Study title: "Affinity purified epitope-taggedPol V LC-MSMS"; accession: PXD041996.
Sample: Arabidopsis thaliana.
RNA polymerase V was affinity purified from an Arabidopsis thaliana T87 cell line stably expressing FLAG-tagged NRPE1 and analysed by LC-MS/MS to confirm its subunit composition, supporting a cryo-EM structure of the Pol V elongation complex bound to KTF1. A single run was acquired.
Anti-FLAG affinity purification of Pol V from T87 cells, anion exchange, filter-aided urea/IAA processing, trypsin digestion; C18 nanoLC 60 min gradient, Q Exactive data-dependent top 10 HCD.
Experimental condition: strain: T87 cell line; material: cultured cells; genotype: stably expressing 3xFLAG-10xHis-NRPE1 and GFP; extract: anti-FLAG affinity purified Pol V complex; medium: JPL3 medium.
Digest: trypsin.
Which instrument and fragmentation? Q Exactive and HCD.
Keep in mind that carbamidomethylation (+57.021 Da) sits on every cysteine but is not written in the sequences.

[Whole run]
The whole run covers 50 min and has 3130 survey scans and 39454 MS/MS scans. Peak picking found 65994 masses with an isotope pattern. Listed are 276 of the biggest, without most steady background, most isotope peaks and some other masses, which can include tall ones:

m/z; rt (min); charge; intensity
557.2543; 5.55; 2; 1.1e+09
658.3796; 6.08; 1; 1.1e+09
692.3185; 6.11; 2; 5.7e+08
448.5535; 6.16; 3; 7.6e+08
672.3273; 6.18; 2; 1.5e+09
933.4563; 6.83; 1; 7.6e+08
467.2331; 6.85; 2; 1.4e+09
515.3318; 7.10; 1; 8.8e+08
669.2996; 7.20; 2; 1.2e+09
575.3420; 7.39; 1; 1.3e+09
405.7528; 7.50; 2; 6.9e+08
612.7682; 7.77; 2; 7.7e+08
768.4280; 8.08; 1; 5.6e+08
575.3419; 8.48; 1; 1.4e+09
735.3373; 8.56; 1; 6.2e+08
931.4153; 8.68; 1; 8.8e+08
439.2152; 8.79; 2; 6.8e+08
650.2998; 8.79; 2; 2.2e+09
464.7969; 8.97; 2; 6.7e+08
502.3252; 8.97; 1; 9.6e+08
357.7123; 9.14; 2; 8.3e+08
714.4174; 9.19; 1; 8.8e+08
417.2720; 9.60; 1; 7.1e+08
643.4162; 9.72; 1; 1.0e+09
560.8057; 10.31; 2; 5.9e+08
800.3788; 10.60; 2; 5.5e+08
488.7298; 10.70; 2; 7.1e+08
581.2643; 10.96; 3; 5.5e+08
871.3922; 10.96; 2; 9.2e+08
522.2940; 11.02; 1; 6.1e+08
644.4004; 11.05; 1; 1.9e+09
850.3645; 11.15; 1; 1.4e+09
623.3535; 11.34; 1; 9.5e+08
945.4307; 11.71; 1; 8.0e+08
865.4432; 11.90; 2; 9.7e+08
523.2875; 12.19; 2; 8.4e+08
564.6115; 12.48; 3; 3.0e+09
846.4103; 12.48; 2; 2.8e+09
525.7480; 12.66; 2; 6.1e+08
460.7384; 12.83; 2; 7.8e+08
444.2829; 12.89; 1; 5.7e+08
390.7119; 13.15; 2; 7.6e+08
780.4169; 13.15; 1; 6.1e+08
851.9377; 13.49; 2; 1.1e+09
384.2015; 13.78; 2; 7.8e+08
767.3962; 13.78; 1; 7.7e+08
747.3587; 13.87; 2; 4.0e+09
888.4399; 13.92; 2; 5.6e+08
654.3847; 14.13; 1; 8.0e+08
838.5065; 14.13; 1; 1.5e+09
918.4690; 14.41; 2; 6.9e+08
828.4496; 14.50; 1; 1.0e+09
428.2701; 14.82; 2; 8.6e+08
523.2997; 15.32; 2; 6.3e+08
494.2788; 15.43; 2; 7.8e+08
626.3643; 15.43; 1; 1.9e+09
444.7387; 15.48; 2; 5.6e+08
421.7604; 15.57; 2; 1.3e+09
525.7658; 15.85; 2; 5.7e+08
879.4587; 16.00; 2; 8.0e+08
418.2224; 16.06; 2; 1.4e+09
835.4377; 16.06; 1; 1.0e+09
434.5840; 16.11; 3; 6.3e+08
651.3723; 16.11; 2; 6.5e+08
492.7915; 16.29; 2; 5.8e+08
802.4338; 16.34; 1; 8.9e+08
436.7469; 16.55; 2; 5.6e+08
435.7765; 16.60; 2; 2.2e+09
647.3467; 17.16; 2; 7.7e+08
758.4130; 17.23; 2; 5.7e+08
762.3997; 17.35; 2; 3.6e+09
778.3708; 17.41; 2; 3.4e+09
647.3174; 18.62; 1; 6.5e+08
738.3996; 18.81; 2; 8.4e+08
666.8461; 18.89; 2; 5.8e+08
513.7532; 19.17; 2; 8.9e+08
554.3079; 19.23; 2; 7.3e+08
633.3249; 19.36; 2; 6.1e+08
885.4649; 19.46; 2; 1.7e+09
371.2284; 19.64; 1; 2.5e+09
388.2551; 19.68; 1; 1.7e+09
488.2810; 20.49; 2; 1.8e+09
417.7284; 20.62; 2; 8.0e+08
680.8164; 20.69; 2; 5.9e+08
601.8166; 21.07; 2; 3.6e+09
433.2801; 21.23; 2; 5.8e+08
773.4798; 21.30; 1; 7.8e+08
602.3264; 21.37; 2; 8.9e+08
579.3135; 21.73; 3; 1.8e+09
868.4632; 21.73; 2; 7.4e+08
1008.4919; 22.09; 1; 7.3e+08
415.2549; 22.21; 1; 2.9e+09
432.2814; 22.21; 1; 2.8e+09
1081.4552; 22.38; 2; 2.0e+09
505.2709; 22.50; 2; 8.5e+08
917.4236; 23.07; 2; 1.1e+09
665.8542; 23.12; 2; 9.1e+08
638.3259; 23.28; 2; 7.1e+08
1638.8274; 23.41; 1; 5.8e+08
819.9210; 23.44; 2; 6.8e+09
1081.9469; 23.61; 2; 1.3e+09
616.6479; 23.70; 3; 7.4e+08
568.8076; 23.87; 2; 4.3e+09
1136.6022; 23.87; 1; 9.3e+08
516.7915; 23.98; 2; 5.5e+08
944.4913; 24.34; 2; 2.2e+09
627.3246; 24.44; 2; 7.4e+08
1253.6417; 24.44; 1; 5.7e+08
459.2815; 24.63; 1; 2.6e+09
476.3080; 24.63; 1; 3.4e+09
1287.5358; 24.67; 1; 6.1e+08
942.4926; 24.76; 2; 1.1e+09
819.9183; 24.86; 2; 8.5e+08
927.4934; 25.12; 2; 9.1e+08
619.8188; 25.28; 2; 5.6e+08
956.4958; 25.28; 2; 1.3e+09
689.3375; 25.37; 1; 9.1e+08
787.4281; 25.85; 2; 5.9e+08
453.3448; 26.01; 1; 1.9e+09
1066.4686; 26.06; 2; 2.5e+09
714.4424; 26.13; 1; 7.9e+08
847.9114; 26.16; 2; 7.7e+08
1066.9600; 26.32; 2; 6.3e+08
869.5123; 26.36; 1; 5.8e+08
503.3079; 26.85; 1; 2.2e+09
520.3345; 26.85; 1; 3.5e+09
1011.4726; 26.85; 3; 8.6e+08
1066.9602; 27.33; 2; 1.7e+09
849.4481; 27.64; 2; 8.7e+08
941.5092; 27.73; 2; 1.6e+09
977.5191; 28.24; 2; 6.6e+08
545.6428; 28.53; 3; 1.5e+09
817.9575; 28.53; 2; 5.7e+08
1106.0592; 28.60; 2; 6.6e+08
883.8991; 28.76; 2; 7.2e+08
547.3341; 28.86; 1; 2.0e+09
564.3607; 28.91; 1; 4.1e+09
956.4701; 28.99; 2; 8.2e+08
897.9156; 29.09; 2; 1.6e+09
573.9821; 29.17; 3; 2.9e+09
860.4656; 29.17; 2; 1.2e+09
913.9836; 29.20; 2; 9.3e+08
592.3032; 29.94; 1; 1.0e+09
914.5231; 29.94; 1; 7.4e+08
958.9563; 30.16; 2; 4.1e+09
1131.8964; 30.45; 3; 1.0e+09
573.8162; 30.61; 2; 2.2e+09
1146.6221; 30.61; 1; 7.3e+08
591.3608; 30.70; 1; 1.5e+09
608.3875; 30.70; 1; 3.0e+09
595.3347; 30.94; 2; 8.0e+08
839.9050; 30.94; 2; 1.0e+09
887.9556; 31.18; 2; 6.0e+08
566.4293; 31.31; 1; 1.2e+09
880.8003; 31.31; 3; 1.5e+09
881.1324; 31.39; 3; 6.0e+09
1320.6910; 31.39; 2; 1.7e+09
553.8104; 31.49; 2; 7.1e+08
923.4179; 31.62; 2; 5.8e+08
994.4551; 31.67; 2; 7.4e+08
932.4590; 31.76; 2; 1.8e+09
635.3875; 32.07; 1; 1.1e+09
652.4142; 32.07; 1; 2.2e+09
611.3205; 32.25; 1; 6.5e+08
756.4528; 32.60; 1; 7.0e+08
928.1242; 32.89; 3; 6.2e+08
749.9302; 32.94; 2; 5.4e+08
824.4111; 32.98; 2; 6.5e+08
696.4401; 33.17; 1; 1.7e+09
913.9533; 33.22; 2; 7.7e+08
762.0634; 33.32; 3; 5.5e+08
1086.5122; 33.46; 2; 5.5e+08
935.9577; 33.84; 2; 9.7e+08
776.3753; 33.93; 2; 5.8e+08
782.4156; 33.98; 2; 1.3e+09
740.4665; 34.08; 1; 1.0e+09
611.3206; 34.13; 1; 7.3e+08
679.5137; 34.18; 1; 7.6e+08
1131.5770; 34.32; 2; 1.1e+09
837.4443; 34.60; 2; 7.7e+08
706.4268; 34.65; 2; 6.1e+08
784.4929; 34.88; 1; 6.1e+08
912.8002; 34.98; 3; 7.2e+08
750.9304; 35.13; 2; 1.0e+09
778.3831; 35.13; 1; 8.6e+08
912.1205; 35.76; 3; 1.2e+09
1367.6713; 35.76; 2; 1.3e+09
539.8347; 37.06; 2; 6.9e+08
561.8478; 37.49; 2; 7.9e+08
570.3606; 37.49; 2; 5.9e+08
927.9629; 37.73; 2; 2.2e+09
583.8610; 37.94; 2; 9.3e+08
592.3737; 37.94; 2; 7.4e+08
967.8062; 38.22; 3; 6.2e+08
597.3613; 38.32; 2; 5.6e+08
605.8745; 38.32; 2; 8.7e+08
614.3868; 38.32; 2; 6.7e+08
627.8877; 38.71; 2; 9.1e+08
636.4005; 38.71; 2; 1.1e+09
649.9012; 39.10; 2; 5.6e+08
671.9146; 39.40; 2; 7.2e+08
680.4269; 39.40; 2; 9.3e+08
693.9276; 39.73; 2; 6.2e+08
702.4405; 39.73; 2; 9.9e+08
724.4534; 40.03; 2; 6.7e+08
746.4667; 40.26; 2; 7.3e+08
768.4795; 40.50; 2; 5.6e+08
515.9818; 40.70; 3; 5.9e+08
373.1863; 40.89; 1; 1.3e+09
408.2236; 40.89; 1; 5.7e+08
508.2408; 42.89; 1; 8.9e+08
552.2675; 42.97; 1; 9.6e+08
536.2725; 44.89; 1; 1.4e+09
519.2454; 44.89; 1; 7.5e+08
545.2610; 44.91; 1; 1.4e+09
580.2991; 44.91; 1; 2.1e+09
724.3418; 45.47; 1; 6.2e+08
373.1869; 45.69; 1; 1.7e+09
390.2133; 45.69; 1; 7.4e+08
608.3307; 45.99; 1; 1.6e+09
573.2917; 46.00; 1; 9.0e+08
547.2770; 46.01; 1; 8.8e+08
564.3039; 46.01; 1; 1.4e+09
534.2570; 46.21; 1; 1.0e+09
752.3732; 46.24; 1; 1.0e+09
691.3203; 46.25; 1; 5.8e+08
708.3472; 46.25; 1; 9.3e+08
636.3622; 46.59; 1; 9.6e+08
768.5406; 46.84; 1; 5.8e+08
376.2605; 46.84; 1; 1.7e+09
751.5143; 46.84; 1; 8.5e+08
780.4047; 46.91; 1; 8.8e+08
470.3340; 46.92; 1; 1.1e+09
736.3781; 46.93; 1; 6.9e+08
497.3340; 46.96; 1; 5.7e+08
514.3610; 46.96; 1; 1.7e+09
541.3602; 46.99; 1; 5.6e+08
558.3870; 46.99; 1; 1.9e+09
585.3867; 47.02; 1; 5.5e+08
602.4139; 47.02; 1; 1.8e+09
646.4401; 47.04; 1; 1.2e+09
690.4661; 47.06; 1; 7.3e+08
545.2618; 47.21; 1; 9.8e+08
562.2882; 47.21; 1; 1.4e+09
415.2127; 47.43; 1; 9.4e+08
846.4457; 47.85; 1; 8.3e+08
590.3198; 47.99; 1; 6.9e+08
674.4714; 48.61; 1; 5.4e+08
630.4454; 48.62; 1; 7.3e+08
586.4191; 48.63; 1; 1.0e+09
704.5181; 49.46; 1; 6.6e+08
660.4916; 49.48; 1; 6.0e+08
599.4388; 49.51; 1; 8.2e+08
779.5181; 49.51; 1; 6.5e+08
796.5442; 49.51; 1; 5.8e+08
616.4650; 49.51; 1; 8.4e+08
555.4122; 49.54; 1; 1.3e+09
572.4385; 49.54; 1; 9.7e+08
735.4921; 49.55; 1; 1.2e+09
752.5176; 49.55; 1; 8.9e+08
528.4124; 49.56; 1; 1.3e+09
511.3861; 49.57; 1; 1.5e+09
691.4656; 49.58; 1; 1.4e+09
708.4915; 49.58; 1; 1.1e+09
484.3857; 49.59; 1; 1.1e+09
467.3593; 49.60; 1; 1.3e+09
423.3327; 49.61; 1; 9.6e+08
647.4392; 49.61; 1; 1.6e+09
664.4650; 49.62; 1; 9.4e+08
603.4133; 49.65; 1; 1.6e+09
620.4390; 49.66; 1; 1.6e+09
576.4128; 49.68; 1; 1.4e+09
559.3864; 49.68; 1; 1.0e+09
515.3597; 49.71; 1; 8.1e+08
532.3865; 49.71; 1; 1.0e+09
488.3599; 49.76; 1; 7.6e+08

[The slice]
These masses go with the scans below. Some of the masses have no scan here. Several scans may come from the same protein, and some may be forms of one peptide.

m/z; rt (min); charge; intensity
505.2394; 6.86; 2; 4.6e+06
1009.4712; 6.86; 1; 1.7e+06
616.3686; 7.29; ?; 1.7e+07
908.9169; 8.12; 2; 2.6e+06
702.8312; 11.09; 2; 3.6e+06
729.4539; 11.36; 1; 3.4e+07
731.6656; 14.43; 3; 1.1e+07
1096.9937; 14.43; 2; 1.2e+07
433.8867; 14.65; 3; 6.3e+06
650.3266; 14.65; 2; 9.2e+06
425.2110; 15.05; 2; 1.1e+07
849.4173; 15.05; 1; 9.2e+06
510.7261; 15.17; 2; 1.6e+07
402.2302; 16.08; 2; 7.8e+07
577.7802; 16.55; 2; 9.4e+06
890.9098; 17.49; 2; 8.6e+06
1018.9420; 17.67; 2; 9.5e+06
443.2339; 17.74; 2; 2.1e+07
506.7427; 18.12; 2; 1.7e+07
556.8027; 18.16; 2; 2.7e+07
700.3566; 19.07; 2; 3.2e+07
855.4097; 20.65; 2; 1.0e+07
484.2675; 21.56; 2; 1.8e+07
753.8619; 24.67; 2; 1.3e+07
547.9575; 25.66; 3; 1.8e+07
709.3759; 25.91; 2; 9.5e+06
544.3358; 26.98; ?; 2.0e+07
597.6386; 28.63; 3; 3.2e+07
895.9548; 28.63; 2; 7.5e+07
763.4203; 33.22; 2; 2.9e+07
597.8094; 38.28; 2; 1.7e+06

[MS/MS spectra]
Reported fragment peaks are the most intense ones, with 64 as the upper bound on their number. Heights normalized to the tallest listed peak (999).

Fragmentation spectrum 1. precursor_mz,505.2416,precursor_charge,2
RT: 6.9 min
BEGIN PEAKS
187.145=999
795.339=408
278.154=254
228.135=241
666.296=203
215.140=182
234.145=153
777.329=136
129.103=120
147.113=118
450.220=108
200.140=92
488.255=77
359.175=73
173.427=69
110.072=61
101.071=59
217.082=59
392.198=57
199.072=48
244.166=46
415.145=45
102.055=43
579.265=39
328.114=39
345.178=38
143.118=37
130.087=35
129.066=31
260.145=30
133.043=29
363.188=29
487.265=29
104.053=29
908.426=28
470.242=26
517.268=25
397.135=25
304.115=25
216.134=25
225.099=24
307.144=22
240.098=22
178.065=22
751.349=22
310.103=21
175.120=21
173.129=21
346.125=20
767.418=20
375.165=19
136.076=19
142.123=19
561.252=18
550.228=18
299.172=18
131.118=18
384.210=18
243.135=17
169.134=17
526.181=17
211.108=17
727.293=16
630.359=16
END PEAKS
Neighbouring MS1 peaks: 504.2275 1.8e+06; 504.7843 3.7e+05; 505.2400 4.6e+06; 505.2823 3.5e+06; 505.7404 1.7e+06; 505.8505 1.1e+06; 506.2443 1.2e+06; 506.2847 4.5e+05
First choice: TLESESESK (near certain)
Peak assignments: 102.055 -> E immonium; 129.103 -> y1-H2O; 130.087 -> y1-NH3; 147.113 -> y1; 187.145 -> a2; 199.072 -> internal-ES-H2O; 215.140 -> b2; 216.134 -> y2-H2O; 217.082 -> internal-ES; 234.145 -> y2; 243.135 -> internal-LE; 304.115 -> internal-SES; 328.114 -> internal-ESE-H2O; 345.178 -> y3-H2O; 346.125 -> internal-ESE; 363.188 -> y3; 450.220 -> y4; 561.252 -> y5-H2O; 579.265 -> y5; 666.296 -> y6; 777.329 -> y7-H2O; 795.339 -> y7; 908.426 -> y8

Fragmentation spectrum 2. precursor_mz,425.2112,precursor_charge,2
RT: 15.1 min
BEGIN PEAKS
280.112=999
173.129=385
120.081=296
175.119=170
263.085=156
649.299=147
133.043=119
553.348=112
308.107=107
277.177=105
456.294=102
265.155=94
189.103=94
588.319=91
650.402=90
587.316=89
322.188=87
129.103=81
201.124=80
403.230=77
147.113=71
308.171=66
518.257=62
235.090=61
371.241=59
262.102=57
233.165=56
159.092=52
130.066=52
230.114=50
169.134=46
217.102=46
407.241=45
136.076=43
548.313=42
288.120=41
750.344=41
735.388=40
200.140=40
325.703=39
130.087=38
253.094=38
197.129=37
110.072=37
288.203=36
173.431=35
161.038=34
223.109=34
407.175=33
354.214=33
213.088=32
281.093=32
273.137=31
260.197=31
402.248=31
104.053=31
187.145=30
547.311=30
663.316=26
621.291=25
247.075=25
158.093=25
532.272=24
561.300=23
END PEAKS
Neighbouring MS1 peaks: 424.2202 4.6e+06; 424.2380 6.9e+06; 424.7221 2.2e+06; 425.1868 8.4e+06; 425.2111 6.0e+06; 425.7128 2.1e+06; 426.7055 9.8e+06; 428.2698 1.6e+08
First choice: VSMDELR (very likely)
Peak assignments: 104.053 -> M immonium; 158.093 -> y1-NH3; 175.119 -> y1; 288.203 -> y2; 532.272 -> y4; 663.316 -> y5; 750.344 -> y6

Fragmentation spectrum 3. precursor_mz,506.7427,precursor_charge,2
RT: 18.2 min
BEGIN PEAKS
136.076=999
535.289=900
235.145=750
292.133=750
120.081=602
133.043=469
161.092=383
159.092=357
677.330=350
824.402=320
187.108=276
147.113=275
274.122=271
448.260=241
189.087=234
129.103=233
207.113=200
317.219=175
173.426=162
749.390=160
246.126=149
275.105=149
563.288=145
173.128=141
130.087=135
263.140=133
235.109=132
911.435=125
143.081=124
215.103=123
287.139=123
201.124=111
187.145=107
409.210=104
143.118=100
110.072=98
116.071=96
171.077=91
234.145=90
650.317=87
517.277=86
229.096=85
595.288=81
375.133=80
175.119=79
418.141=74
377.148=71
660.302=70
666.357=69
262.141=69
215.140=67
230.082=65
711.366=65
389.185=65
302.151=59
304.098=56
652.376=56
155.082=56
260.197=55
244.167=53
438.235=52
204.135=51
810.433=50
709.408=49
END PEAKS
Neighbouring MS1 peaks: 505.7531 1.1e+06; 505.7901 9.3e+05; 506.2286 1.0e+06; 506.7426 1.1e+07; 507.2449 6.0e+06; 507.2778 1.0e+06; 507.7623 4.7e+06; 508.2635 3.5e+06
First choice: TSFNDMGIK (near certain)
Peak assignments: 120.081 -> F immonium; 129.103 -> y1-H2O; 130.087 -> y1-NH3; 147.113 -> y1; 161.092 -> a2; 171.077 -> b2-H2O; 189.087 -> b2; 260.197 -> y2; 304.098 -> internal-DMG; 317.219 -> y3; 377.148 -> internal-FND; 418.141 -> internal-NDMG; 448.260 -> y4; 563.288 -> y5; 660.302 -> y6-NH3; 677.330 -> y6; 824.402 -> y7; 911.435 -> y8

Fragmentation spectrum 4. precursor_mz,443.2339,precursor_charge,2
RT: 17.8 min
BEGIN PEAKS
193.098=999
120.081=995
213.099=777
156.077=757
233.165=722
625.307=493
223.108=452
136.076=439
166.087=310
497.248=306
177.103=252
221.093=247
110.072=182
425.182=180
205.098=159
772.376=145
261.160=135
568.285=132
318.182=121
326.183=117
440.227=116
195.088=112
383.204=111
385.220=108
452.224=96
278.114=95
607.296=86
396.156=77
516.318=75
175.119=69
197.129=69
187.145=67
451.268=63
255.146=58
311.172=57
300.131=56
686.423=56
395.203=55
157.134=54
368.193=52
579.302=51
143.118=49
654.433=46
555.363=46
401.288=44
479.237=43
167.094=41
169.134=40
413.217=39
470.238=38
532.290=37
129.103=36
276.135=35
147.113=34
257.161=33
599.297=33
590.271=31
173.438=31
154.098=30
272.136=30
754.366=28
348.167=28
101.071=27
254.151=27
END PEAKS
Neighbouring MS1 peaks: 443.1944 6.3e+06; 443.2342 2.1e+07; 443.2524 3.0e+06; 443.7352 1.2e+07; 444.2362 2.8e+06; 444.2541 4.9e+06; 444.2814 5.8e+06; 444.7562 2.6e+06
First choice: IFGAGGGLGH (near certain)
Peak assignments: 110.072 -> H immonium; 120.081 -> F immonium; 156.077 -> y1; 177.103 -> internal-FG-CO; 195.088 -> y2-H2O; 205.098 -> internal-FG; 213.099 -> y2; 233.165 -> a2; 261.160 -> b2; 276.135 -> internal-FGA; 318.182 -> b3; 326.183 -> y3; 383.204 -> y4; 440.227 -> y5; 497.248 -> y6; 568.285 -> y7; 625.307 -> y8; 772.376 -> y9

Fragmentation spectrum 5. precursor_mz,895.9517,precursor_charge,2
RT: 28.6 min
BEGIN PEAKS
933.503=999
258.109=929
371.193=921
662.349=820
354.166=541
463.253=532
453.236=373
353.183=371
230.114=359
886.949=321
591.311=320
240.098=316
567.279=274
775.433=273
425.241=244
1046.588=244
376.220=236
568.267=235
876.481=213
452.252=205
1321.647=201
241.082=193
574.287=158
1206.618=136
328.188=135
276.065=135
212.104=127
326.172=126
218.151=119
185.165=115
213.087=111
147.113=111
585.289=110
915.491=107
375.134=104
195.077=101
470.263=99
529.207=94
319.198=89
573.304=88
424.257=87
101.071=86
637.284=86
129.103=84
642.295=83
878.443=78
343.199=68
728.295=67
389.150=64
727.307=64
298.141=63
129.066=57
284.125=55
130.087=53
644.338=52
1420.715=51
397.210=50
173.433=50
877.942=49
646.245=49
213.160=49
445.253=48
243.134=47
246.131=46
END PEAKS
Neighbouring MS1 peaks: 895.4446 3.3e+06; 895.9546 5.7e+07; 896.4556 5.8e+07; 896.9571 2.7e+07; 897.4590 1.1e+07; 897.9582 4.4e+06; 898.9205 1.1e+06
First choice: QELVDCLGTIAQSGTAK (near certain)
Peak assignments: 101.071 -> a1; 129.103 -> y1-H2O; 130.087 -> y1-NH3; 147.113 -> y1; 185.165 -> internal-LV-CO; 213.160 -> internal-LV; 218.151 -> y2; 230.114 -> a2; 240.098 -> b2-H2O; 241.082 -> b2-NH3; 243.134 -> internal-EL; 258.109 -> b2; 276.065 -> internal-DC; 319.198 -> y3; 328.188 -> internal-LVD; 343.199 -> a3; 353.183 -> b3-H2O; 354.166 -> b3-NH3; 371.193 -> b3; 375.134 -> internal-VDC; 376.220 -> y4; 389.150 -> internal-DCL; 452.252 -> b4-H2O; 453.236 -> b4-NH3; 463.253 -> y5; 470.263 -> b4; 567.279 -> b5-H2O; 568.267 -> b5-NH3; 573.304 -> y6-H2O; 574.287 -> y6-NH3; 585.289 -> b5; 591.311 -> y6; 644.338 -> y7-H2O; 662.349 -> y7; 727.307 -> b6-H2O; 728.295 -> b6-NH3; 775.433 -> y8; 876.481 -> y9; 886.949 -> prec-H2O++; 915.491 -> y10-H2O; 933.503 -> y10; 1046.588 -> y11; 1206.618 -> y12; 1321.647 -> y13; 1420.715 -> y14

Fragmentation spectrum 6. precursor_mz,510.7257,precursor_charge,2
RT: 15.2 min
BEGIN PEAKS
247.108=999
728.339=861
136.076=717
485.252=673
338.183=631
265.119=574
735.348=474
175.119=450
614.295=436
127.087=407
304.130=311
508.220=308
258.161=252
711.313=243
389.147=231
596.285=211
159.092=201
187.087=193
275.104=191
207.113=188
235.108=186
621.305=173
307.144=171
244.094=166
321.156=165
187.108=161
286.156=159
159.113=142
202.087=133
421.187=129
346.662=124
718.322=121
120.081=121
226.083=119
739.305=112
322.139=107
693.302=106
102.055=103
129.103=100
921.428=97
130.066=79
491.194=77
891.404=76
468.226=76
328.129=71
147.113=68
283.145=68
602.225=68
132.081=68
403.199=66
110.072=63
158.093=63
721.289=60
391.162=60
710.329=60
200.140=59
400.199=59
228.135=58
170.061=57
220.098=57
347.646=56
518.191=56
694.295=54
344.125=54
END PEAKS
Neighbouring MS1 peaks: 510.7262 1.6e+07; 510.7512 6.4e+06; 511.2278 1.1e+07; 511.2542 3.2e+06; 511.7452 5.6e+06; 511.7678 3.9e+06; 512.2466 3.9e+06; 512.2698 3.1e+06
First choice: EYNEFYR (near certain)
Peak assignments: 102.055 -> a1; 120.081 -> F immonium; 136.076 -> Y immonium; 158.093 -> y1-NH3; 175.119 -> y1; 226.083 -> internal-NE-H2O; 244.094 -> internal-NE; 265.119 -> a2; 275.104 -> b2-H2O; 321.156 -> y2-NH3; 338.183 -> y2; 389.147 -> b3-H2O; 391.162 -> internal-NEF; 468.226 -> y3-NH3; 485.252 -> y3; 518.191 -> b4-H2O; 596.285 -> y4-H2O; 614.295 -> y4; 710.329 -> y5-H2O; 711.313 -> y5-NH3; 728.339 -> y5; 891.404 -> y6

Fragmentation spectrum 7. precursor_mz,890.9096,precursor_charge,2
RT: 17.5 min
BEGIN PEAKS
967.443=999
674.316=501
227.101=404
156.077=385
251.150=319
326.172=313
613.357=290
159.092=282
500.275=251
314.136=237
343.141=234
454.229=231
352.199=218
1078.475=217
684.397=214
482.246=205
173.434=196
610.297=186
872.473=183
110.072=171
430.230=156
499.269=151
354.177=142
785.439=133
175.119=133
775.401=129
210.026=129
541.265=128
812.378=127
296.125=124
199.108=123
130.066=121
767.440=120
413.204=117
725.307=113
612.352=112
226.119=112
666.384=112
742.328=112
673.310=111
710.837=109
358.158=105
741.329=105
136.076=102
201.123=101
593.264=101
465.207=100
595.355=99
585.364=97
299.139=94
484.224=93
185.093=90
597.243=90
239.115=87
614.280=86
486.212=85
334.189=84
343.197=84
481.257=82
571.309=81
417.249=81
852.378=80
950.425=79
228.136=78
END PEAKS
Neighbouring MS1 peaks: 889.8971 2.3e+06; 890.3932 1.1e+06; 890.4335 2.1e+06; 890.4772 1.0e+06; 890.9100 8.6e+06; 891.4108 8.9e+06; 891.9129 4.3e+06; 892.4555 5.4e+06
First choice: WSSPEVQPQQQQMAH (near certain)
Peak assignments: 110.072 -> H immonium; 156.077 -> y1; 159.092 -> W immonium; 296.125 -> internal-SPE-H2O; 314.136 -> internal-SPE; 326.172 -> internal-PEV; 343.141 -> b3-H2O; 354.177 -> internal-QPQ; 358.158 -> y3; 413.204 -> internal-SPEV; 454.229 -> internal-PEVQ; 484.224 -> y8++; 486.212 -> y4; 597.243 -> y5-NH3; 610.297 -> internal-PQQQQ; 614.280 -> y5; 710.837 -> y12++; 725.307 -> y6-NH3; 742.328 -> y6; 950.425 -> y8-NH3; 967.443 -> y8; 1078.475 -> y9-NH3

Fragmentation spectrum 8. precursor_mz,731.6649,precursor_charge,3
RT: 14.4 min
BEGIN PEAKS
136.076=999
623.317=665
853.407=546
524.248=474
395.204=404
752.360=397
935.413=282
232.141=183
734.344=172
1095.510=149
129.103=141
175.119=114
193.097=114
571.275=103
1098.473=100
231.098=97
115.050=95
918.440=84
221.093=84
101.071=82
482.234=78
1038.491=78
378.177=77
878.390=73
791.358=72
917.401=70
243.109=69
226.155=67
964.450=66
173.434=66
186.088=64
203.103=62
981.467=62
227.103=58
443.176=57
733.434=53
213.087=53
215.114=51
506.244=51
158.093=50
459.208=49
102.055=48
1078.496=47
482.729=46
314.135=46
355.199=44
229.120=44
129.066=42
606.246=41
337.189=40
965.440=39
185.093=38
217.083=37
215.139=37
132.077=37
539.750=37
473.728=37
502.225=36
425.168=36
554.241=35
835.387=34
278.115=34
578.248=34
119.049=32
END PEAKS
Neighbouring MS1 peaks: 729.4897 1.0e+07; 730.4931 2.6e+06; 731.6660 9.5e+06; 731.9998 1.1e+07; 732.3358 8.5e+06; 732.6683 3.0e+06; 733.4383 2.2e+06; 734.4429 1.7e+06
First choice: KPESEYGSGYGGQTEVEYGR (near certain)
Peak assignments: 101.071 -> Q immonium; 102.055 -> E immonium; 115.050 -> internal-GG; 136.076 -> Y immonium; 158.093 -> y1-NH3; 175.119 -> y1; 186.088 -> internal-GQ; 193.097 -> internal-YG-CO; 203.103 -> internal-TE-CO; 213.087 -> internal-TE-H2O; 215.114 -> y2-NH3; 217.083 -> internal-ES; 221.093 -> internal-YG; 226.155 -> b2; 227.103 -> internal-PE; 229.120 -> internal-EV; 231.098 -> internal-TE; 232.141 -> y2; 243.109 -> internal-GGQ; 278.115 -> internal-GYG; 314.135 -> internal-PES; 337.189 -> b3-H2O; 355.199 -> b3; 378.177 -> y3-NH3; 395.204 -> y3; 443.176 -> internal-PESE; 459.208 -> b9-H2O++; 482.234 -> y8-H2O++; 524.248 -> y4; 539.750 -> y10-NH3++; 571.275 -> b5; 578.248 -> b11++; 606.246 -> internal-PESEY; 623.317 -> y5; 734.344 -> b6; 752.360 -> y6; 791.358 -> b7; 853.407 -> y7; 878.390 -> b8; 917.401 -> b9-H2O; 935.413 -> b9; 981.467 -> y8; 1038.491 -> y9; 1095.510 -> y10; 1098.473 -> b10

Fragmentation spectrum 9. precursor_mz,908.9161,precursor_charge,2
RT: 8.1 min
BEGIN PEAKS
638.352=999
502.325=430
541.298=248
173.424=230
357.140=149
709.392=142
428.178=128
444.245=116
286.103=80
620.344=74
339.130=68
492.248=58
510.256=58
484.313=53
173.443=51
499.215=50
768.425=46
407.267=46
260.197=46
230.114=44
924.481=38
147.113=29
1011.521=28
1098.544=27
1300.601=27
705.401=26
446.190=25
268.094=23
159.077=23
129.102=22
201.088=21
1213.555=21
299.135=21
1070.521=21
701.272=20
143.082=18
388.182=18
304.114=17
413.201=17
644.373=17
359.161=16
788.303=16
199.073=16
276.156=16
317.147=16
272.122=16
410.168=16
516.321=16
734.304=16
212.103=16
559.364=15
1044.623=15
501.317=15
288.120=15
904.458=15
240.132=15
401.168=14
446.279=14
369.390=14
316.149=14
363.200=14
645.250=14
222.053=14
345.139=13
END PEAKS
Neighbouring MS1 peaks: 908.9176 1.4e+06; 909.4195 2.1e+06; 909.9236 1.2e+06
First choice: ESSAAASDSSSQAPPPAEK (near certain)
Peak assignments: 129.102 -> y1-H2O; 143.082 -> internal-AA; 147.113 -> y1; 159.077 -> internal-SA; 199.073 -> b2-H2O; 201.088 -> internal-AE; 212.103 -> internal-SAA-H2O; 230.114 -> internal-SAA; 276.156 -> y2; 286.103 -> b3-H2O; 304.114 -> b3; 317.147 -> internal-SSAA; 345.139 -> internal-AASD; 357.140 -> b4-H2O; 363.200 -> internal-APPP; 428.178 -> b5-H2O; 444.245 -> y4; 446.190 -> b5; 492.248 -> internal-PPPAE; 499.215 -> b6-H2O; 541.298 -> y5; 620.344 -> y6-H2O; 638.352 -> y6; 701.272 -> b8-H2O; 709.392 -> y7; 788.303 -> b9-H2O; 924.481 -> y9; 1011.521 -> y10; 1098.544 -> y11; 1300.601 -> y13

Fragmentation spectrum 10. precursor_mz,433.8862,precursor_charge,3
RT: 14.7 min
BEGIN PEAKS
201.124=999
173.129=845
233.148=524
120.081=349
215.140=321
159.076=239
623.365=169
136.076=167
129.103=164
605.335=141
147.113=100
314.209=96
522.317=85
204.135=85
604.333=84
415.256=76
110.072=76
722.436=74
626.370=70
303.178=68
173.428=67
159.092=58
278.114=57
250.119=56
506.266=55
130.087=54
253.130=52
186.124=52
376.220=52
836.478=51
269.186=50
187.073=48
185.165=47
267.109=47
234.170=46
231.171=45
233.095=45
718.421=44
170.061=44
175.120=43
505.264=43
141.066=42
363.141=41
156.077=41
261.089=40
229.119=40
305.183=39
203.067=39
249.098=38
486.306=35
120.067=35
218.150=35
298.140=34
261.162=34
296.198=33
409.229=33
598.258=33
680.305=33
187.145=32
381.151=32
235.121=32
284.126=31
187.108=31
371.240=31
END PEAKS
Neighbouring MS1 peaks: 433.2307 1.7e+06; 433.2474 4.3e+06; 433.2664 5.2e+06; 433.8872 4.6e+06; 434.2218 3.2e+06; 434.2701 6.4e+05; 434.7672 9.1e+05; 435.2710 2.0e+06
First choice: DANYNVTLRPH (near certain)
Peak assignments: 110.072 -> H immonium; 136.076 -> Y immonium; 156.077 -> y1; 159.076 -> a2; 187.073 -> b2; 235.121 -> y2-H2O; 253.130 -> y2; 303.178 -> y5-H2O++; 409.229 -> y3; 522.317 -> y4; 623.365 -> y5; 722.436 -> y6; 836.478 -> y7

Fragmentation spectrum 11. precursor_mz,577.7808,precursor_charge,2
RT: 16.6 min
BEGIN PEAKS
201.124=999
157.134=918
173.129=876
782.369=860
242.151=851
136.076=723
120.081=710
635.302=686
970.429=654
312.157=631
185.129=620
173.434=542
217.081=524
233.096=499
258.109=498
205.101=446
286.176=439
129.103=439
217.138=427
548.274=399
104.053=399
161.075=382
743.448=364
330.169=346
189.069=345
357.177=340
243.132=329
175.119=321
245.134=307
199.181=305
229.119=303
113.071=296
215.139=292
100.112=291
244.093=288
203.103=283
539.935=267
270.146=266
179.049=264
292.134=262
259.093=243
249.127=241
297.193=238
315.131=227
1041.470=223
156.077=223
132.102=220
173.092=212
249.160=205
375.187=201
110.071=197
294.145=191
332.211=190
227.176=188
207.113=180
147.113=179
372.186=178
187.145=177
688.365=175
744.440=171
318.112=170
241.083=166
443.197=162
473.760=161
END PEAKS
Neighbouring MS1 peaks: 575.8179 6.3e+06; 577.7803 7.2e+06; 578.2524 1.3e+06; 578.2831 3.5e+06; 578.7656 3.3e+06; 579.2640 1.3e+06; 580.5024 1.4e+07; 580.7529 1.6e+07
First choice: LAGMFSGTQDK (near certain)
Peak assignments: 104.053 -> M immonium; 120.081 -> F immonium; 129.103 -> y1-H2O; 147.113 -> y1; 157.134 -> a2; 185.129 -> b2; 242.151 -> b3; 372.186 -> y3-H2O; 548.274 -> y5; 635.302 -> y6; 782.369 -> y7; 970.429 -> y9; 1041.470 -> y10

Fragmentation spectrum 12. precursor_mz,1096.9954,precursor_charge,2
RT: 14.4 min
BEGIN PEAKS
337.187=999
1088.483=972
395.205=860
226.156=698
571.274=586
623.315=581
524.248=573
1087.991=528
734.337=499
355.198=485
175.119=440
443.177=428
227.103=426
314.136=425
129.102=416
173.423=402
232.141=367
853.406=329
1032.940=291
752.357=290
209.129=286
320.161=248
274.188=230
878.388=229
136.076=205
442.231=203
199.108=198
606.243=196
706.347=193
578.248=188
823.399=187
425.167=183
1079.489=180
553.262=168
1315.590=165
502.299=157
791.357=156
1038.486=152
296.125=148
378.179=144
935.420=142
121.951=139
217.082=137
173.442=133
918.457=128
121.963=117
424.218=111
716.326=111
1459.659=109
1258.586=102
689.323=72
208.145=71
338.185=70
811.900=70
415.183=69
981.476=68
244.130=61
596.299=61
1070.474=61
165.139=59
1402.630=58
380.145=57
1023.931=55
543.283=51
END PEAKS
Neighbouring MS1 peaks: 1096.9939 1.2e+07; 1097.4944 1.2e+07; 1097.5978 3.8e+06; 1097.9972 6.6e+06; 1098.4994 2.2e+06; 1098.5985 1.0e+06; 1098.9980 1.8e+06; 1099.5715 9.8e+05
Same neutral mass as scan 8, at another charge and at about the same time. Shared peaks include scan 8's y2, y3, y4, y5, y6, y7, y8 and y9.
First choice: KPESEYGSGYGGQTEVEYGR (near certain)
Peak assignments: 136.076 -> Y immonium; 175.119 -> y1; 199.108 -> internal-PE-CO; 208.145 -> b2-H2O; 209.129 -> b2-NH3; 217.082 -> internal-ES; 226.156 -> b2; 227.103 -> internal-PE; 232.141 -> y2; 296.125 -> internal-PES-H2O; 314.136 -> internal-PES; 337.187 -> b3-H2O; 355.198 -> b3; 378.179 -> y3-NH3; 380.145 -> internal-SEY; 395.205 -> y3; 424.218 -> b4-H2O; 442.231 -> b4; 443.177 -> internal-PESE; 524.248 -> y4; 543.283 -> a5; 553.262 -> b5-H2O; 571.274 -> b5; 578.248 -> b11++; 606.243 -> internal-PESEY; 623.315 -> y5; 706.347 -> a6; 716.326 -> b6-H2O; 734.337 -> b6; 752.357 -> y6; 791.357 -> b7; 853.406 -> y7; 878.388 -> b8; 935.420 -> b9; 981.476 -> y8; 1023.931 -> y19-H2O++; 1032.940 -> y19++; 1038.486 -> y9; 1087.991 -> prec-H2O++; 1088.483 -> prec-NH3++; 1258.586 -> y11; 1315.590 -> y12; 1402.630 -> y13; 1459.659 -> y14

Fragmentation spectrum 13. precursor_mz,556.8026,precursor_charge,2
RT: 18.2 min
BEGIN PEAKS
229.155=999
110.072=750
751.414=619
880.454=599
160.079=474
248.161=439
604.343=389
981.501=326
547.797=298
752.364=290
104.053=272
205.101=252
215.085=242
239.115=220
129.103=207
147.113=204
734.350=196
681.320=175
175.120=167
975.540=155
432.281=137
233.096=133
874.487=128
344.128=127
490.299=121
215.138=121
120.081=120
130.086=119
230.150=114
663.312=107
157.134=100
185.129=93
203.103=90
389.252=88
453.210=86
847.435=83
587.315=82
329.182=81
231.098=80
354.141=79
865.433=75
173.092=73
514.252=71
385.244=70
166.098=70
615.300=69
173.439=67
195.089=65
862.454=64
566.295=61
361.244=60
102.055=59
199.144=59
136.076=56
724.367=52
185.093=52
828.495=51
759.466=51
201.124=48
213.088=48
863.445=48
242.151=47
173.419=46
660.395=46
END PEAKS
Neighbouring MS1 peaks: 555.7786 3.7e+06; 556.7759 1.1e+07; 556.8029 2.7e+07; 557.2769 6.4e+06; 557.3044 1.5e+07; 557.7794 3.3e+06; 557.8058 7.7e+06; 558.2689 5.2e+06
First choice: HTDVLDAITK (near certain)
Peak assignments: 110.072 -> H immonium; 129.103 -> y1-H2O; 130.086 -> y1-NH3; 147.113 -> y1; 230.150 -> y2-H2O; 239.115 -> b2; 248.161 -> y2; 354.141 -> b3; 361.244 -> y3; 432.281 -> y4; 453.210 -> b4; 547.797 -> prec-H2O++; 566.295 -> b5; 660.395 -> y6; 663.312 -> b6-H2O; 681.320 -> b6; 724.367 -> a7; 734.350 -> b7-H2O; 752.364 -> b7; 759.466 -> y7; 847.435 -> b8-H2O; 865.433 -> b8; 874.487 -> y8; 975.540 -> y9

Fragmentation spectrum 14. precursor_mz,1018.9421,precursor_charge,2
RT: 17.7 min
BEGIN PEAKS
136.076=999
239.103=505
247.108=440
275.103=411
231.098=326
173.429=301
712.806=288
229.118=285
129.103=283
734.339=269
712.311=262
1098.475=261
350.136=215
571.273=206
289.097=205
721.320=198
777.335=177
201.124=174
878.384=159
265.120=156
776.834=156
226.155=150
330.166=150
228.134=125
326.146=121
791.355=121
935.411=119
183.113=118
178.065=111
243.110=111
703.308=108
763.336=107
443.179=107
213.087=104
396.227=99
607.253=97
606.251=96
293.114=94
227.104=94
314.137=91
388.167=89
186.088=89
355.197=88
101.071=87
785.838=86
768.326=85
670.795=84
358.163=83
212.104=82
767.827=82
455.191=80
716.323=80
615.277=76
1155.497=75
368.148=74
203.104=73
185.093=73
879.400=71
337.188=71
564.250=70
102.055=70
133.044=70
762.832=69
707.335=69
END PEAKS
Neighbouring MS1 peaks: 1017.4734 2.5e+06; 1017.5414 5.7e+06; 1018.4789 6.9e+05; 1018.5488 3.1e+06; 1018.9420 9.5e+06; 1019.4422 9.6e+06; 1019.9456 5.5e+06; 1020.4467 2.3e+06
Compared with scan 8, the neutral mass is about 156.10 Da lighter. The peaks in common include scan 8's b2, b3, b5, b6, b7, b8, b9 and b10. Moved by the same mass: scan 8's y3 to 239.103 (y2 here), y4 to 368.148 (y3 here).
First choice: KPESEYGSGYGGQTEVEYG (near certain)
Peak assignments: 101.071 -> Q immonium; 102.055 -> E immonium; 136.076 -> Y immonium; 186.088 -> internal-GQ; 201.124 -> internal-EV-CO; 203.104 -> internal-TE-CO; 213.087 -> internal-TE-H2O; 226.155 -> b2; 227.104 -> internal-PE; 229.118 -> internal-EV; 231.098 -> internal-TE; 239.103 -> y2; 243.110 -> internal-GGQ; 265.120 -> internal-EY-CO; 275.103 -> internal-EY-H2O; 293.114 -> internal-EY; 314.137 -> internal-PES; 330.166 -> internal-TEV; 337.188 -> b3-H2O; 350.136 -> y3-H2O; 355.197 -> b3; 358.163 -> internal-EVE; 368.148 -> y3; 443.179 -> internal-PESE; 571.273 -> b5; 670.795 -> b13++; 712.311 -> b14-H2O++; 712.806 -> b14-NH3++; 716.323 -> b6-H2O; 721.320 -> b14++; 734.339 -> b6; 776.834 -> b15-H2O++; 777.335 -> b15-H2O++ isotope; 785.838 -> b15++; 791.355 -> b7; 878.384 -> b8; 935.411 -> b9; 1098.475 -> b10; 1155.497 -> b11

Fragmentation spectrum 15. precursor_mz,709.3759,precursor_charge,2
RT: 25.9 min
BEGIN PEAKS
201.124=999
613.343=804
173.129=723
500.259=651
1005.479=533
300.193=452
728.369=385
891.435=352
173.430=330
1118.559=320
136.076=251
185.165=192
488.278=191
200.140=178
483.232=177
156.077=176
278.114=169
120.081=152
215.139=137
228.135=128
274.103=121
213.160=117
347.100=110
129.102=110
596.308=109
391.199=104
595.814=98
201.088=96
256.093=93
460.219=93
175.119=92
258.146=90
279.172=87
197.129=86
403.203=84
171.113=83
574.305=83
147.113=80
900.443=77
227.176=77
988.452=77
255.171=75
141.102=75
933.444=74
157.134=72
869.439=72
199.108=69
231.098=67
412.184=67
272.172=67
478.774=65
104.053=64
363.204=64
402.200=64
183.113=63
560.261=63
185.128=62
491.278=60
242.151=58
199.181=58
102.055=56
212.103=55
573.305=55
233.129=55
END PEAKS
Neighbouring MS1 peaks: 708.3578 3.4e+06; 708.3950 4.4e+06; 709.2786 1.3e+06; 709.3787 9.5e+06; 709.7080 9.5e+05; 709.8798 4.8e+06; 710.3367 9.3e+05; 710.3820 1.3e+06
First choice: SLVINYDLPNNR (near certain)
Peak assignments: 136.076 -> Y immonium; 173.129 -> a2; 175.119 -> y1; 183.113 -> b2-H2O; 185.165 -> internal-LV-CO; 200.140 -> internal-IN-CO; 201.124 -> b2; 212.103 -> internal-PN; 213.160 -> internal-LV; 228.135 -> internal-IN; 278.114 -> internal-NY; 300.193 -> b3; 391.199 -> internal-INY; 403.203 -> y3; 483.232 -> y4-NH3; 500.259 -> y4; 596.308 -> y5-NH3; 613.343 -> y5; 728.369 -> y6; 891.435 -> y7; 988.452 -> y8-NH3; 1005.479 -> y8; 1118.559 -> y9

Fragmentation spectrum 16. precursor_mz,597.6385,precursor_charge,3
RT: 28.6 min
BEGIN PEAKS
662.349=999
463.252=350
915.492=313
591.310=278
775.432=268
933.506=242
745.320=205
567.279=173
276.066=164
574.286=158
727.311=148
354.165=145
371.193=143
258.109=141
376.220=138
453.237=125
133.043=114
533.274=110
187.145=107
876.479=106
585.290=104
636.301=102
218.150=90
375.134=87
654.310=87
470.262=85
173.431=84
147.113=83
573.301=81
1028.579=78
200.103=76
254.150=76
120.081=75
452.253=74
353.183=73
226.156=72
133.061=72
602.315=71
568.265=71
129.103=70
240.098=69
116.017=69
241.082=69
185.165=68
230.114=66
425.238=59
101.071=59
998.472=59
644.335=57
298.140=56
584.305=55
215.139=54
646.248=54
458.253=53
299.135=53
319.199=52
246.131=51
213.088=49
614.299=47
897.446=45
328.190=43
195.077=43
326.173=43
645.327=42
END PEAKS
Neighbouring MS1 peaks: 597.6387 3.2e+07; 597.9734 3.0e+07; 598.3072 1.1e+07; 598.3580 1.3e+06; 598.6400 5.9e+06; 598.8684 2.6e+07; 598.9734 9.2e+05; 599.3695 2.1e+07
Same neutral mass as scan 5, in a different charge state and at about the same time. Recurring here: scan 5's y3, y4, y5, y6, y7, y8, y9 and y10.
First choice: QELVDCLGTIAQSGTAK (near certain)
Peak assignments: 101.071 -> a1; 129.103 -> y1-H2O; 133.043 -> C(cam) immonium; 147.113 -> y1; 187.145 -> internal-TI-CO; 200.103 -> internal-AQ; 215.139 -> internal-TI; 218.150 -> y2; 230.114 -> a2; 240.098 -> b2-H2O; 241.082 -> b2-NH3; 258.109 -> b2; 276.066 -> internal-DC; 319.199 -> y3; 328.190 -> internal-LVD; 353.183 -> b3-H2O; 354.165 -> b3-NH3; 371.193 -> b3; 375.134 -> internal-VDC; 376.220 -> y4; 452.253 -> b4-H2O; 453.237 -> b4-NH3; 458.253 -> y10-H2O++; 463.252 -> y5; 470.262 -> b4; 567.279 -> b5-H2O; 568.265 -> b5-NH3; 573.301 -> y6-H2O; 574.286 -> y6-NH3; 585.290 -> b5; 591.310 -> y6; 644.335 -> y7-H2O; 645.327 -> y7-NH3; 662.349 -> y7; 727.311 -> b6-H2O; 745.320 -> b6; 775.432 -> y8; 876.479 -> y9; 915.492 -> y10-H2O; 933.506 -> y10; 998.472 -> b9-H2O; 1028.579 -> y11-H2O

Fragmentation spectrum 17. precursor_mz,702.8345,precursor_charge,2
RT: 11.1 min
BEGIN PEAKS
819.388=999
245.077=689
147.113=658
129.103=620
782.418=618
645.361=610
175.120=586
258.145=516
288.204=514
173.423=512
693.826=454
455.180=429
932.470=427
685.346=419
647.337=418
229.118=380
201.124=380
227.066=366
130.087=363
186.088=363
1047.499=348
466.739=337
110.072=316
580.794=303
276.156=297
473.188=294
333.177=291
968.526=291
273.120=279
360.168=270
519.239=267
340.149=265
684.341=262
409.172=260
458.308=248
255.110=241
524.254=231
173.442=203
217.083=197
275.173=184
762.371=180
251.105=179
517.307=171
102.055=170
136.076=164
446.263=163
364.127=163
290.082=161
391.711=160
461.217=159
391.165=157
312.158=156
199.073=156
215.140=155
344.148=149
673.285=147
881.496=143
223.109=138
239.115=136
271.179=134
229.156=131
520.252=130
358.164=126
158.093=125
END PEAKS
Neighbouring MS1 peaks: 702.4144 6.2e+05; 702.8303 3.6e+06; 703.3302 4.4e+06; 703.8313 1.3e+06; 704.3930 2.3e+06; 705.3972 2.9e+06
First choice: EDLDLGDKNEEK (very likely)
Peak assignments: 102.055 -> a1; 129.103 -> y1-H2O; 130.087 -> y1-NH3; 147.113 -> y1; 201.124 -> internal-DL-CO; 217.083 -> a2; 227.066 -> b2-H2O; 229.118 -> internal-DL; 245.077 -> b2; 258.145 -> y2-H2O; 276.156 -> y2; 340.149 -> b3-H2O; 344.148 -> internal-DLD; 358.164 -> b3; 455.180 -> b4-H2O; 466.739 -> y8++; 473.188 -> b4; 519.239 -> y4; 524.254 -> y9++; 580.794 -> y10++; 647.337 -> y5; 693.826 -> prec-H2O++; 762.371 -> y6; 819.388 -> y7; 932.470 -> y8; 1047.499 -> y9
Probable co-eluting peptide: ANSYSVHGAALGEK, 2+, precursor 702.35. Ions: 186.088 -> b2; 273.120 -> b3; 333.177 -> y3; 446.263 -> y4; 645.361 -> y7; 782.418 -> y8

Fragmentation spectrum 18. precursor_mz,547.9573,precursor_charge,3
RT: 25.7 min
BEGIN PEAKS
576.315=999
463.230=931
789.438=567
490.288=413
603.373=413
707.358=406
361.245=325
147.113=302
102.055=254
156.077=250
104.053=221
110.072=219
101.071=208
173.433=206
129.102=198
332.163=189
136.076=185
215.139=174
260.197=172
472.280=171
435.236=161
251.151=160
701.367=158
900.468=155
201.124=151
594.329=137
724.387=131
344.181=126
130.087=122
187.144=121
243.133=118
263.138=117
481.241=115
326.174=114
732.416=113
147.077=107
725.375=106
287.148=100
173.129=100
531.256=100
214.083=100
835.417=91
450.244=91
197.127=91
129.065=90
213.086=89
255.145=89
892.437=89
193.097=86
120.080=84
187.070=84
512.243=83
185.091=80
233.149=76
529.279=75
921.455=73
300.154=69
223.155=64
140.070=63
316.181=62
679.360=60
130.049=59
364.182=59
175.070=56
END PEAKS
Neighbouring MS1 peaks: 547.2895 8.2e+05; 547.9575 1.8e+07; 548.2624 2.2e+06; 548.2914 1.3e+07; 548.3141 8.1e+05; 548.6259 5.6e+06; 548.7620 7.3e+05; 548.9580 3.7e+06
First choice: ETIHLMQGEIETLK (near certain)
Peak assignments: 101.071 -> Q immonium; 102.055 -> a1; 104.053 -> M immonium; 110.072 -> H immonium; 129.102 -> y1-H2O; 130.087 -> y1-NH3; 147.113 -> y1; 187.070 -> internal-GE; 187.144 -> internal-TI-CO; 197.127 -> internal-TI-H2O; 213.086 -> b2-H2O; 215.139 -> internal-TI; 223.155 -> internal-IH-CO; 243.133 -> internal-EI; 251.151 -> internal-IH; 260.197 -> y2; 300.154 -> internal-GEI; 326.174 -> b3-H2O; 344.181 -> b3; 361.245 -> y3; 450.244 -> y8-H2O++; 463.230 -> b4-H2O; 472.280 -> y4-H2O; 481.241 -> b4; 490.288 -> y4; 576.315 -> b5-H2O; 594.329 -> b5; 603.373 -> y5; 707.358 -> b6-H2O; 732.416 -> y6; 789.438 -> y7; 835.417 -> b7-H2O; 892.437 -> b8-H2O; 900.468 -> y8-NH3

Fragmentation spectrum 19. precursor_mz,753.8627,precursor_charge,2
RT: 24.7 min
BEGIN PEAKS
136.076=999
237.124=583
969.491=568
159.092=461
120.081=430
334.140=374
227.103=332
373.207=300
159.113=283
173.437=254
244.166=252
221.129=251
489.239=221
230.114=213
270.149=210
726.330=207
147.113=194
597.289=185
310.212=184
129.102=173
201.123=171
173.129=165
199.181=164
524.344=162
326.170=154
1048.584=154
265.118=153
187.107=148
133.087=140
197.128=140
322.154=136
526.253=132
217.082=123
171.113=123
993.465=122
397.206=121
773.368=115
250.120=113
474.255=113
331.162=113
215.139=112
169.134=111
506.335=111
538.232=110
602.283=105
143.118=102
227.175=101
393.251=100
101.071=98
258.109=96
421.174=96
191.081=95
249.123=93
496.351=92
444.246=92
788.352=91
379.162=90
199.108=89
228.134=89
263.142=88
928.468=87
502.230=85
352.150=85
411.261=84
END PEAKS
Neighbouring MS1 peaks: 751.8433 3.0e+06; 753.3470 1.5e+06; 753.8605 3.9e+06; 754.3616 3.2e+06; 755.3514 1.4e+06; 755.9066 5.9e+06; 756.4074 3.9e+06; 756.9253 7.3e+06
First choice: TSYWPVEAEAEPK (near certain)
Peak assignments: 129.102 -> y1-H2O; 136.076 -> Y immonium; 147.113 -> y1; 159.092 -> W immonium; 244.166 -> y2; 326.170 -> internal-PVE; 334.140 -> b3-H2O; 352.150 -> b3; 373.207 -> y3; 397.206 -> internal-PVEA; 444.246 -> y4; 526.253 -> internal-PVEAE; 538.232 -> b4; 597.289 -> internal-PVEAEA; 773.368 -> y7; 969.491 -> y9

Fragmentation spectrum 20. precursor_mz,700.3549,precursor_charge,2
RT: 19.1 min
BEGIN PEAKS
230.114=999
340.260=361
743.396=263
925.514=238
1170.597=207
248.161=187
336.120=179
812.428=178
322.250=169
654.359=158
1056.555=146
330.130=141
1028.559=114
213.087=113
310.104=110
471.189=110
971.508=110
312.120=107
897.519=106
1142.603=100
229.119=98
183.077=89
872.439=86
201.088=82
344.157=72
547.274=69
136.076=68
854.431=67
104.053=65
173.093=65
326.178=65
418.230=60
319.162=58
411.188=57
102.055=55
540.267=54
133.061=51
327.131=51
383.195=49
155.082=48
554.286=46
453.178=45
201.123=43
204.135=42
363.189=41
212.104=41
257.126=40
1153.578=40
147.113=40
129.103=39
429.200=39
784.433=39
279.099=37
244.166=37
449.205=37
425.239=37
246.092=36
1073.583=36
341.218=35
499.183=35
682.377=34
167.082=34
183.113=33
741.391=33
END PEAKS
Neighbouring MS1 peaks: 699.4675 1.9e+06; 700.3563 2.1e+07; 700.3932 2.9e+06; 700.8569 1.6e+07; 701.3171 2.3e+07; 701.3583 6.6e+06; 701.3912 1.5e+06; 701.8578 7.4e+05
First choice: EAEVVEPVEVDGK (near certain)
Peak assignments: 102.055 -> a1; 129.103 -> y1-H2O; 147.113 -> y1; 173.093 -> a2; 183.077 -> b2-H2O; 201.088 -> b2; 204.135 -> y2; 312.120 -> b3-H2O; 319.162 -> y3; 330.130 -> b3; 411.188 -> b4-H2O; 418.230 -> y4; 425.239 -> internal-VVEP; 429.200 -> b4; 540.267 -> internal-PVEVD; 547.274 -> y5; 743.396 -> y7; 854.431 -> y8-H2O; 872.439 -> y8; 971.508 -> y9

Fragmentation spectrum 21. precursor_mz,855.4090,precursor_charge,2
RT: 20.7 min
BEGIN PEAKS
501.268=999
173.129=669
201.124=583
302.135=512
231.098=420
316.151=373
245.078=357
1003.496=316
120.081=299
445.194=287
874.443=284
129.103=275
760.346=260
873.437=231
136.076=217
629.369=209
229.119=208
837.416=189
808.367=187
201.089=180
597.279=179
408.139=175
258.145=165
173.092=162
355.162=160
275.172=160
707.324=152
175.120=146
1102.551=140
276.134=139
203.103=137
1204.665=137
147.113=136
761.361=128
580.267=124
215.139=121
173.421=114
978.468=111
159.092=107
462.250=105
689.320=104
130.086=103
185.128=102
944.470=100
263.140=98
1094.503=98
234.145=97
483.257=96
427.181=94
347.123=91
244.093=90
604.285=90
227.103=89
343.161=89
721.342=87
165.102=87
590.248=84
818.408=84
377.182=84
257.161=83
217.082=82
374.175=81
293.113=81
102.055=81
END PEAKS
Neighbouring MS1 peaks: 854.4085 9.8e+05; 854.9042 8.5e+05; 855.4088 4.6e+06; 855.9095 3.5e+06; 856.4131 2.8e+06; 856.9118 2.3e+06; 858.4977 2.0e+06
First choice: SLDEYVENMKPEQK (near certain)
Peak assignments: 102.055 -> E immonium; 129.103 -> y1-H2O; 130.086 -> y1-NH3; 136.076 -> Y immonium; 147.113 -> y1; 173.129 -> a2; 201.124 -> b2; 217.082 -> internal-DE-CO; 227.103 -> internal-PE; 229.119 -> internal-LD; 244.093 -> internal-EN; 245.078 -> internal-DE; 257.161 -> y2-H2O; 258.145 -> y2-NH3; 263.140 -> internal-YV; 275.172 -> y2; 293.113 -> internal-EY; 316.151 -> b3; 343.161 -> internal-VEN; 355.162 -> internal-PEQ; 408.139 -> internal-DEY; 427.181 -> b4-H2O; 445.194 -> b4; 483.257 -> y4-H2O; 501.268 -> y4; 590.248 -> b5-H2O; 629.369 -> y5; 689.320 -> b6-H2O; 707.324 -> b6; 874.443 -> y7; 1003.496 -> y8; 1102.551 -> y9

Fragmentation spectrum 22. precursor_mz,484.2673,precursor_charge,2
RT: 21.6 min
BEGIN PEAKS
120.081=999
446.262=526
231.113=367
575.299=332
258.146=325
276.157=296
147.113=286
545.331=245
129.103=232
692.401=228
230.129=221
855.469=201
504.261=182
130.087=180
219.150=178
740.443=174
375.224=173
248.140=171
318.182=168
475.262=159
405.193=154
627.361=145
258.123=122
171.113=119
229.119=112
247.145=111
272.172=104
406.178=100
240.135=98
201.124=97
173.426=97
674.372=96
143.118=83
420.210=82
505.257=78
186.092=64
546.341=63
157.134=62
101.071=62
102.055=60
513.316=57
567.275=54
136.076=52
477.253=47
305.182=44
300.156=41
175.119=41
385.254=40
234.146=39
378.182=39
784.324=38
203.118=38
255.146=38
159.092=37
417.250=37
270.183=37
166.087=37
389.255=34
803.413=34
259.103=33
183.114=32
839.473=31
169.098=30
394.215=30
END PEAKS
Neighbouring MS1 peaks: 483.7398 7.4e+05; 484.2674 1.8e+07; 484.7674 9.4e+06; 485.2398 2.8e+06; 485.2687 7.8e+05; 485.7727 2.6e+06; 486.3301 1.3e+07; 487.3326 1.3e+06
First choice: QFFVAVEK (near certain)
Peak assignments: 101.071 -> a1; 102.055 -> E immonium; 120.081 -> F immonium; 129.103 -> y1-H2O; 130.087 -> y1-NH3; 143.118 -> internal-VA-CO; 147.113 -> y1; 171.113 -> internal-VA; 201.124 -> internal-VE-CO; 219.150 -> internal-FV-CO; 229.119 -> internal-VE; 247.145 -> internal-FV; 248.140 -> a2; 258.123 -> b2-H2O; 258.146 -> y2-H2O; 270.183 -> internal-VAV; 276.157 -> y2; 300.156 -> internal-AVE; 318.182 -> internal-FVA; 375.224 -> y3; 394.215 -> internal-FFV; 405.193 -> b3-H2O; 406.178 -> b3-NH3; 417.250 -> internal-FVAV; 446.262 -> y4; 475.262 -> prec-H2O++; 504.261 -> b4-H2O; 545.331 -> y5; 575.299 -> b5-H2O; 674.372 -> b6-H2O; 692.401 -> y6; 803.413 -> b7-H2O; 839.473 -> y7

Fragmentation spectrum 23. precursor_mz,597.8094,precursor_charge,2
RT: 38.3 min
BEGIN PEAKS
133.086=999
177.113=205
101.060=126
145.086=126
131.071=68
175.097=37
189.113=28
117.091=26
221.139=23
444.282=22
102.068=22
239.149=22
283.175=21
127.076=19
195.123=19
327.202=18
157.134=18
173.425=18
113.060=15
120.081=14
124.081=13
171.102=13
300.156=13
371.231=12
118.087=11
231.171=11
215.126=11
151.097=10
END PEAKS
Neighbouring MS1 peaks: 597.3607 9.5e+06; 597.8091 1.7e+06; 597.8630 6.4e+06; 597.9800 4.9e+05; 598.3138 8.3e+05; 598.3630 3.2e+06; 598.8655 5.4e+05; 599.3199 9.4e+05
First choice: AIDLMYDAALV (toss-up)
Peak assignments: 118.087 -> y1; 157.134 -> a2; 231.171 -> y2; 300.156 -> b3

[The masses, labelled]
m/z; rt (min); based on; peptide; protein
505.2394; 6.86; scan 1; TLESESESK; Prolamin-like domain-containing protein (A0A654G7U9)
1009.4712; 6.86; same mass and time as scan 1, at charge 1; TLESESESK; Prolamin-like domain-containing protein (A0A654G7U9)
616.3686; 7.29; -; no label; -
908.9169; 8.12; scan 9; ESSAAASDSSSQAPPPAEK; HSP90-6
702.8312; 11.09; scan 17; EDLDLGDKNEEK; HSP90-6
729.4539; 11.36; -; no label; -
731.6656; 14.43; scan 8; KPESEYGSGYGGQTEVEYGR; At5g39570
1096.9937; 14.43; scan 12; KPESEYGSGYGGQTEVEYGR; At5g39570
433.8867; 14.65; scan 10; DANYNVTLRPH; PPC3
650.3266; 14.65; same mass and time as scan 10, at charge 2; DANYNVTLRPH; PPC3
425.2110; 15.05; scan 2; VSMDELR; BIG3 (or a close relative)
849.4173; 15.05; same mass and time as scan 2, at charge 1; VSMDELR; BIG3 (or a close relative)
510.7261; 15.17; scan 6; EYNEFYR; HSP90-6
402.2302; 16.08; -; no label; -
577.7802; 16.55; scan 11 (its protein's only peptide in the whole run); LAGMFSGTQDK; WLIN2A (rests on one peptide)
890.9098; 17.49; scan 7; WSSPEVQPQQQQMAH; HSP90-6
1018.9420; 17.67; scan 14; KPESEYGSGYGGQTEVEYG; At5g39570
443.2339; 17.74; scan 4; IFGAGGGLGH; RPN11
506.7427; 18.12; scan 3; TSFNDMGIK; EIF4A3
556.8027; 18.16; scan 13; HTDVLDAITK; PPC3
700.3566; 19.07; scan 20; EAEVVEPVEVDGK; HSP90-6
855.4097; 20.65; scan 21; SLDEYVENMKPEQK; HSP90-6
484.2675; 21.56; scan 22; QFFVAVEK; EIF4A3
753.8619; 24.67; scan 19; TSYWPVEAEAEPK; CCH
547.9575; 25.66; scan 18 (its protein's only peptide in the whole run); ETIHLMQGEIETLK; T23E23.9 (Q9LRA1) (rests on one peptide)
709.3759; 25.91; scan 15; SLVINYDLPNNR; EIF4A3
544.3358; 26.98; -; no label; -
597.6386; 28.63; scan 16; QELVDCLGTIAQSGTAK; HSP90-6
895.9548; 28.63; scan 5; QELVDCLGTIAQSGTAK; HSP90-6
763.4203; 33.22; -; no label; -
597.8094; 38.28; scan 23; AIDLMYDAALV (uncertain); HSP90-6, if the peptide is right

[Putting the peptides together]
- Scans 3, 15 and 22: 3 peptides of Eukaryotic initiation factor 4A-III homolog (EIF4A3, Q94A52). These scans cover residues 35-43, 250-257 and 344-355 of its 408 residues.
- Scans 5, 6, 7, 9, 16, 17, 20 and 21: 7 peptides of Heat shock protein 90-6, mitochondrial (HSP90-6, F4JFN3). These scans cover residues 78-96, 178-194, 370-376, 542-555, 613-624, 764-778 and 786-798 of its 799 residues. Scan 23 may belong here too.
- Scans 8, 12 and 14: 2 peptides of Uncharacterized protein At5g39570 (At5g39570, Q9FKA5). These scans cover residues 119-138 of its 381 residues.
- Scans 10 and 13: 2 peptides of Phosphoenolpyruvate carboxylase 3 (PPC3, Q84VW9). These scans cover residues 458-467 and 911-921 of its 968 residues.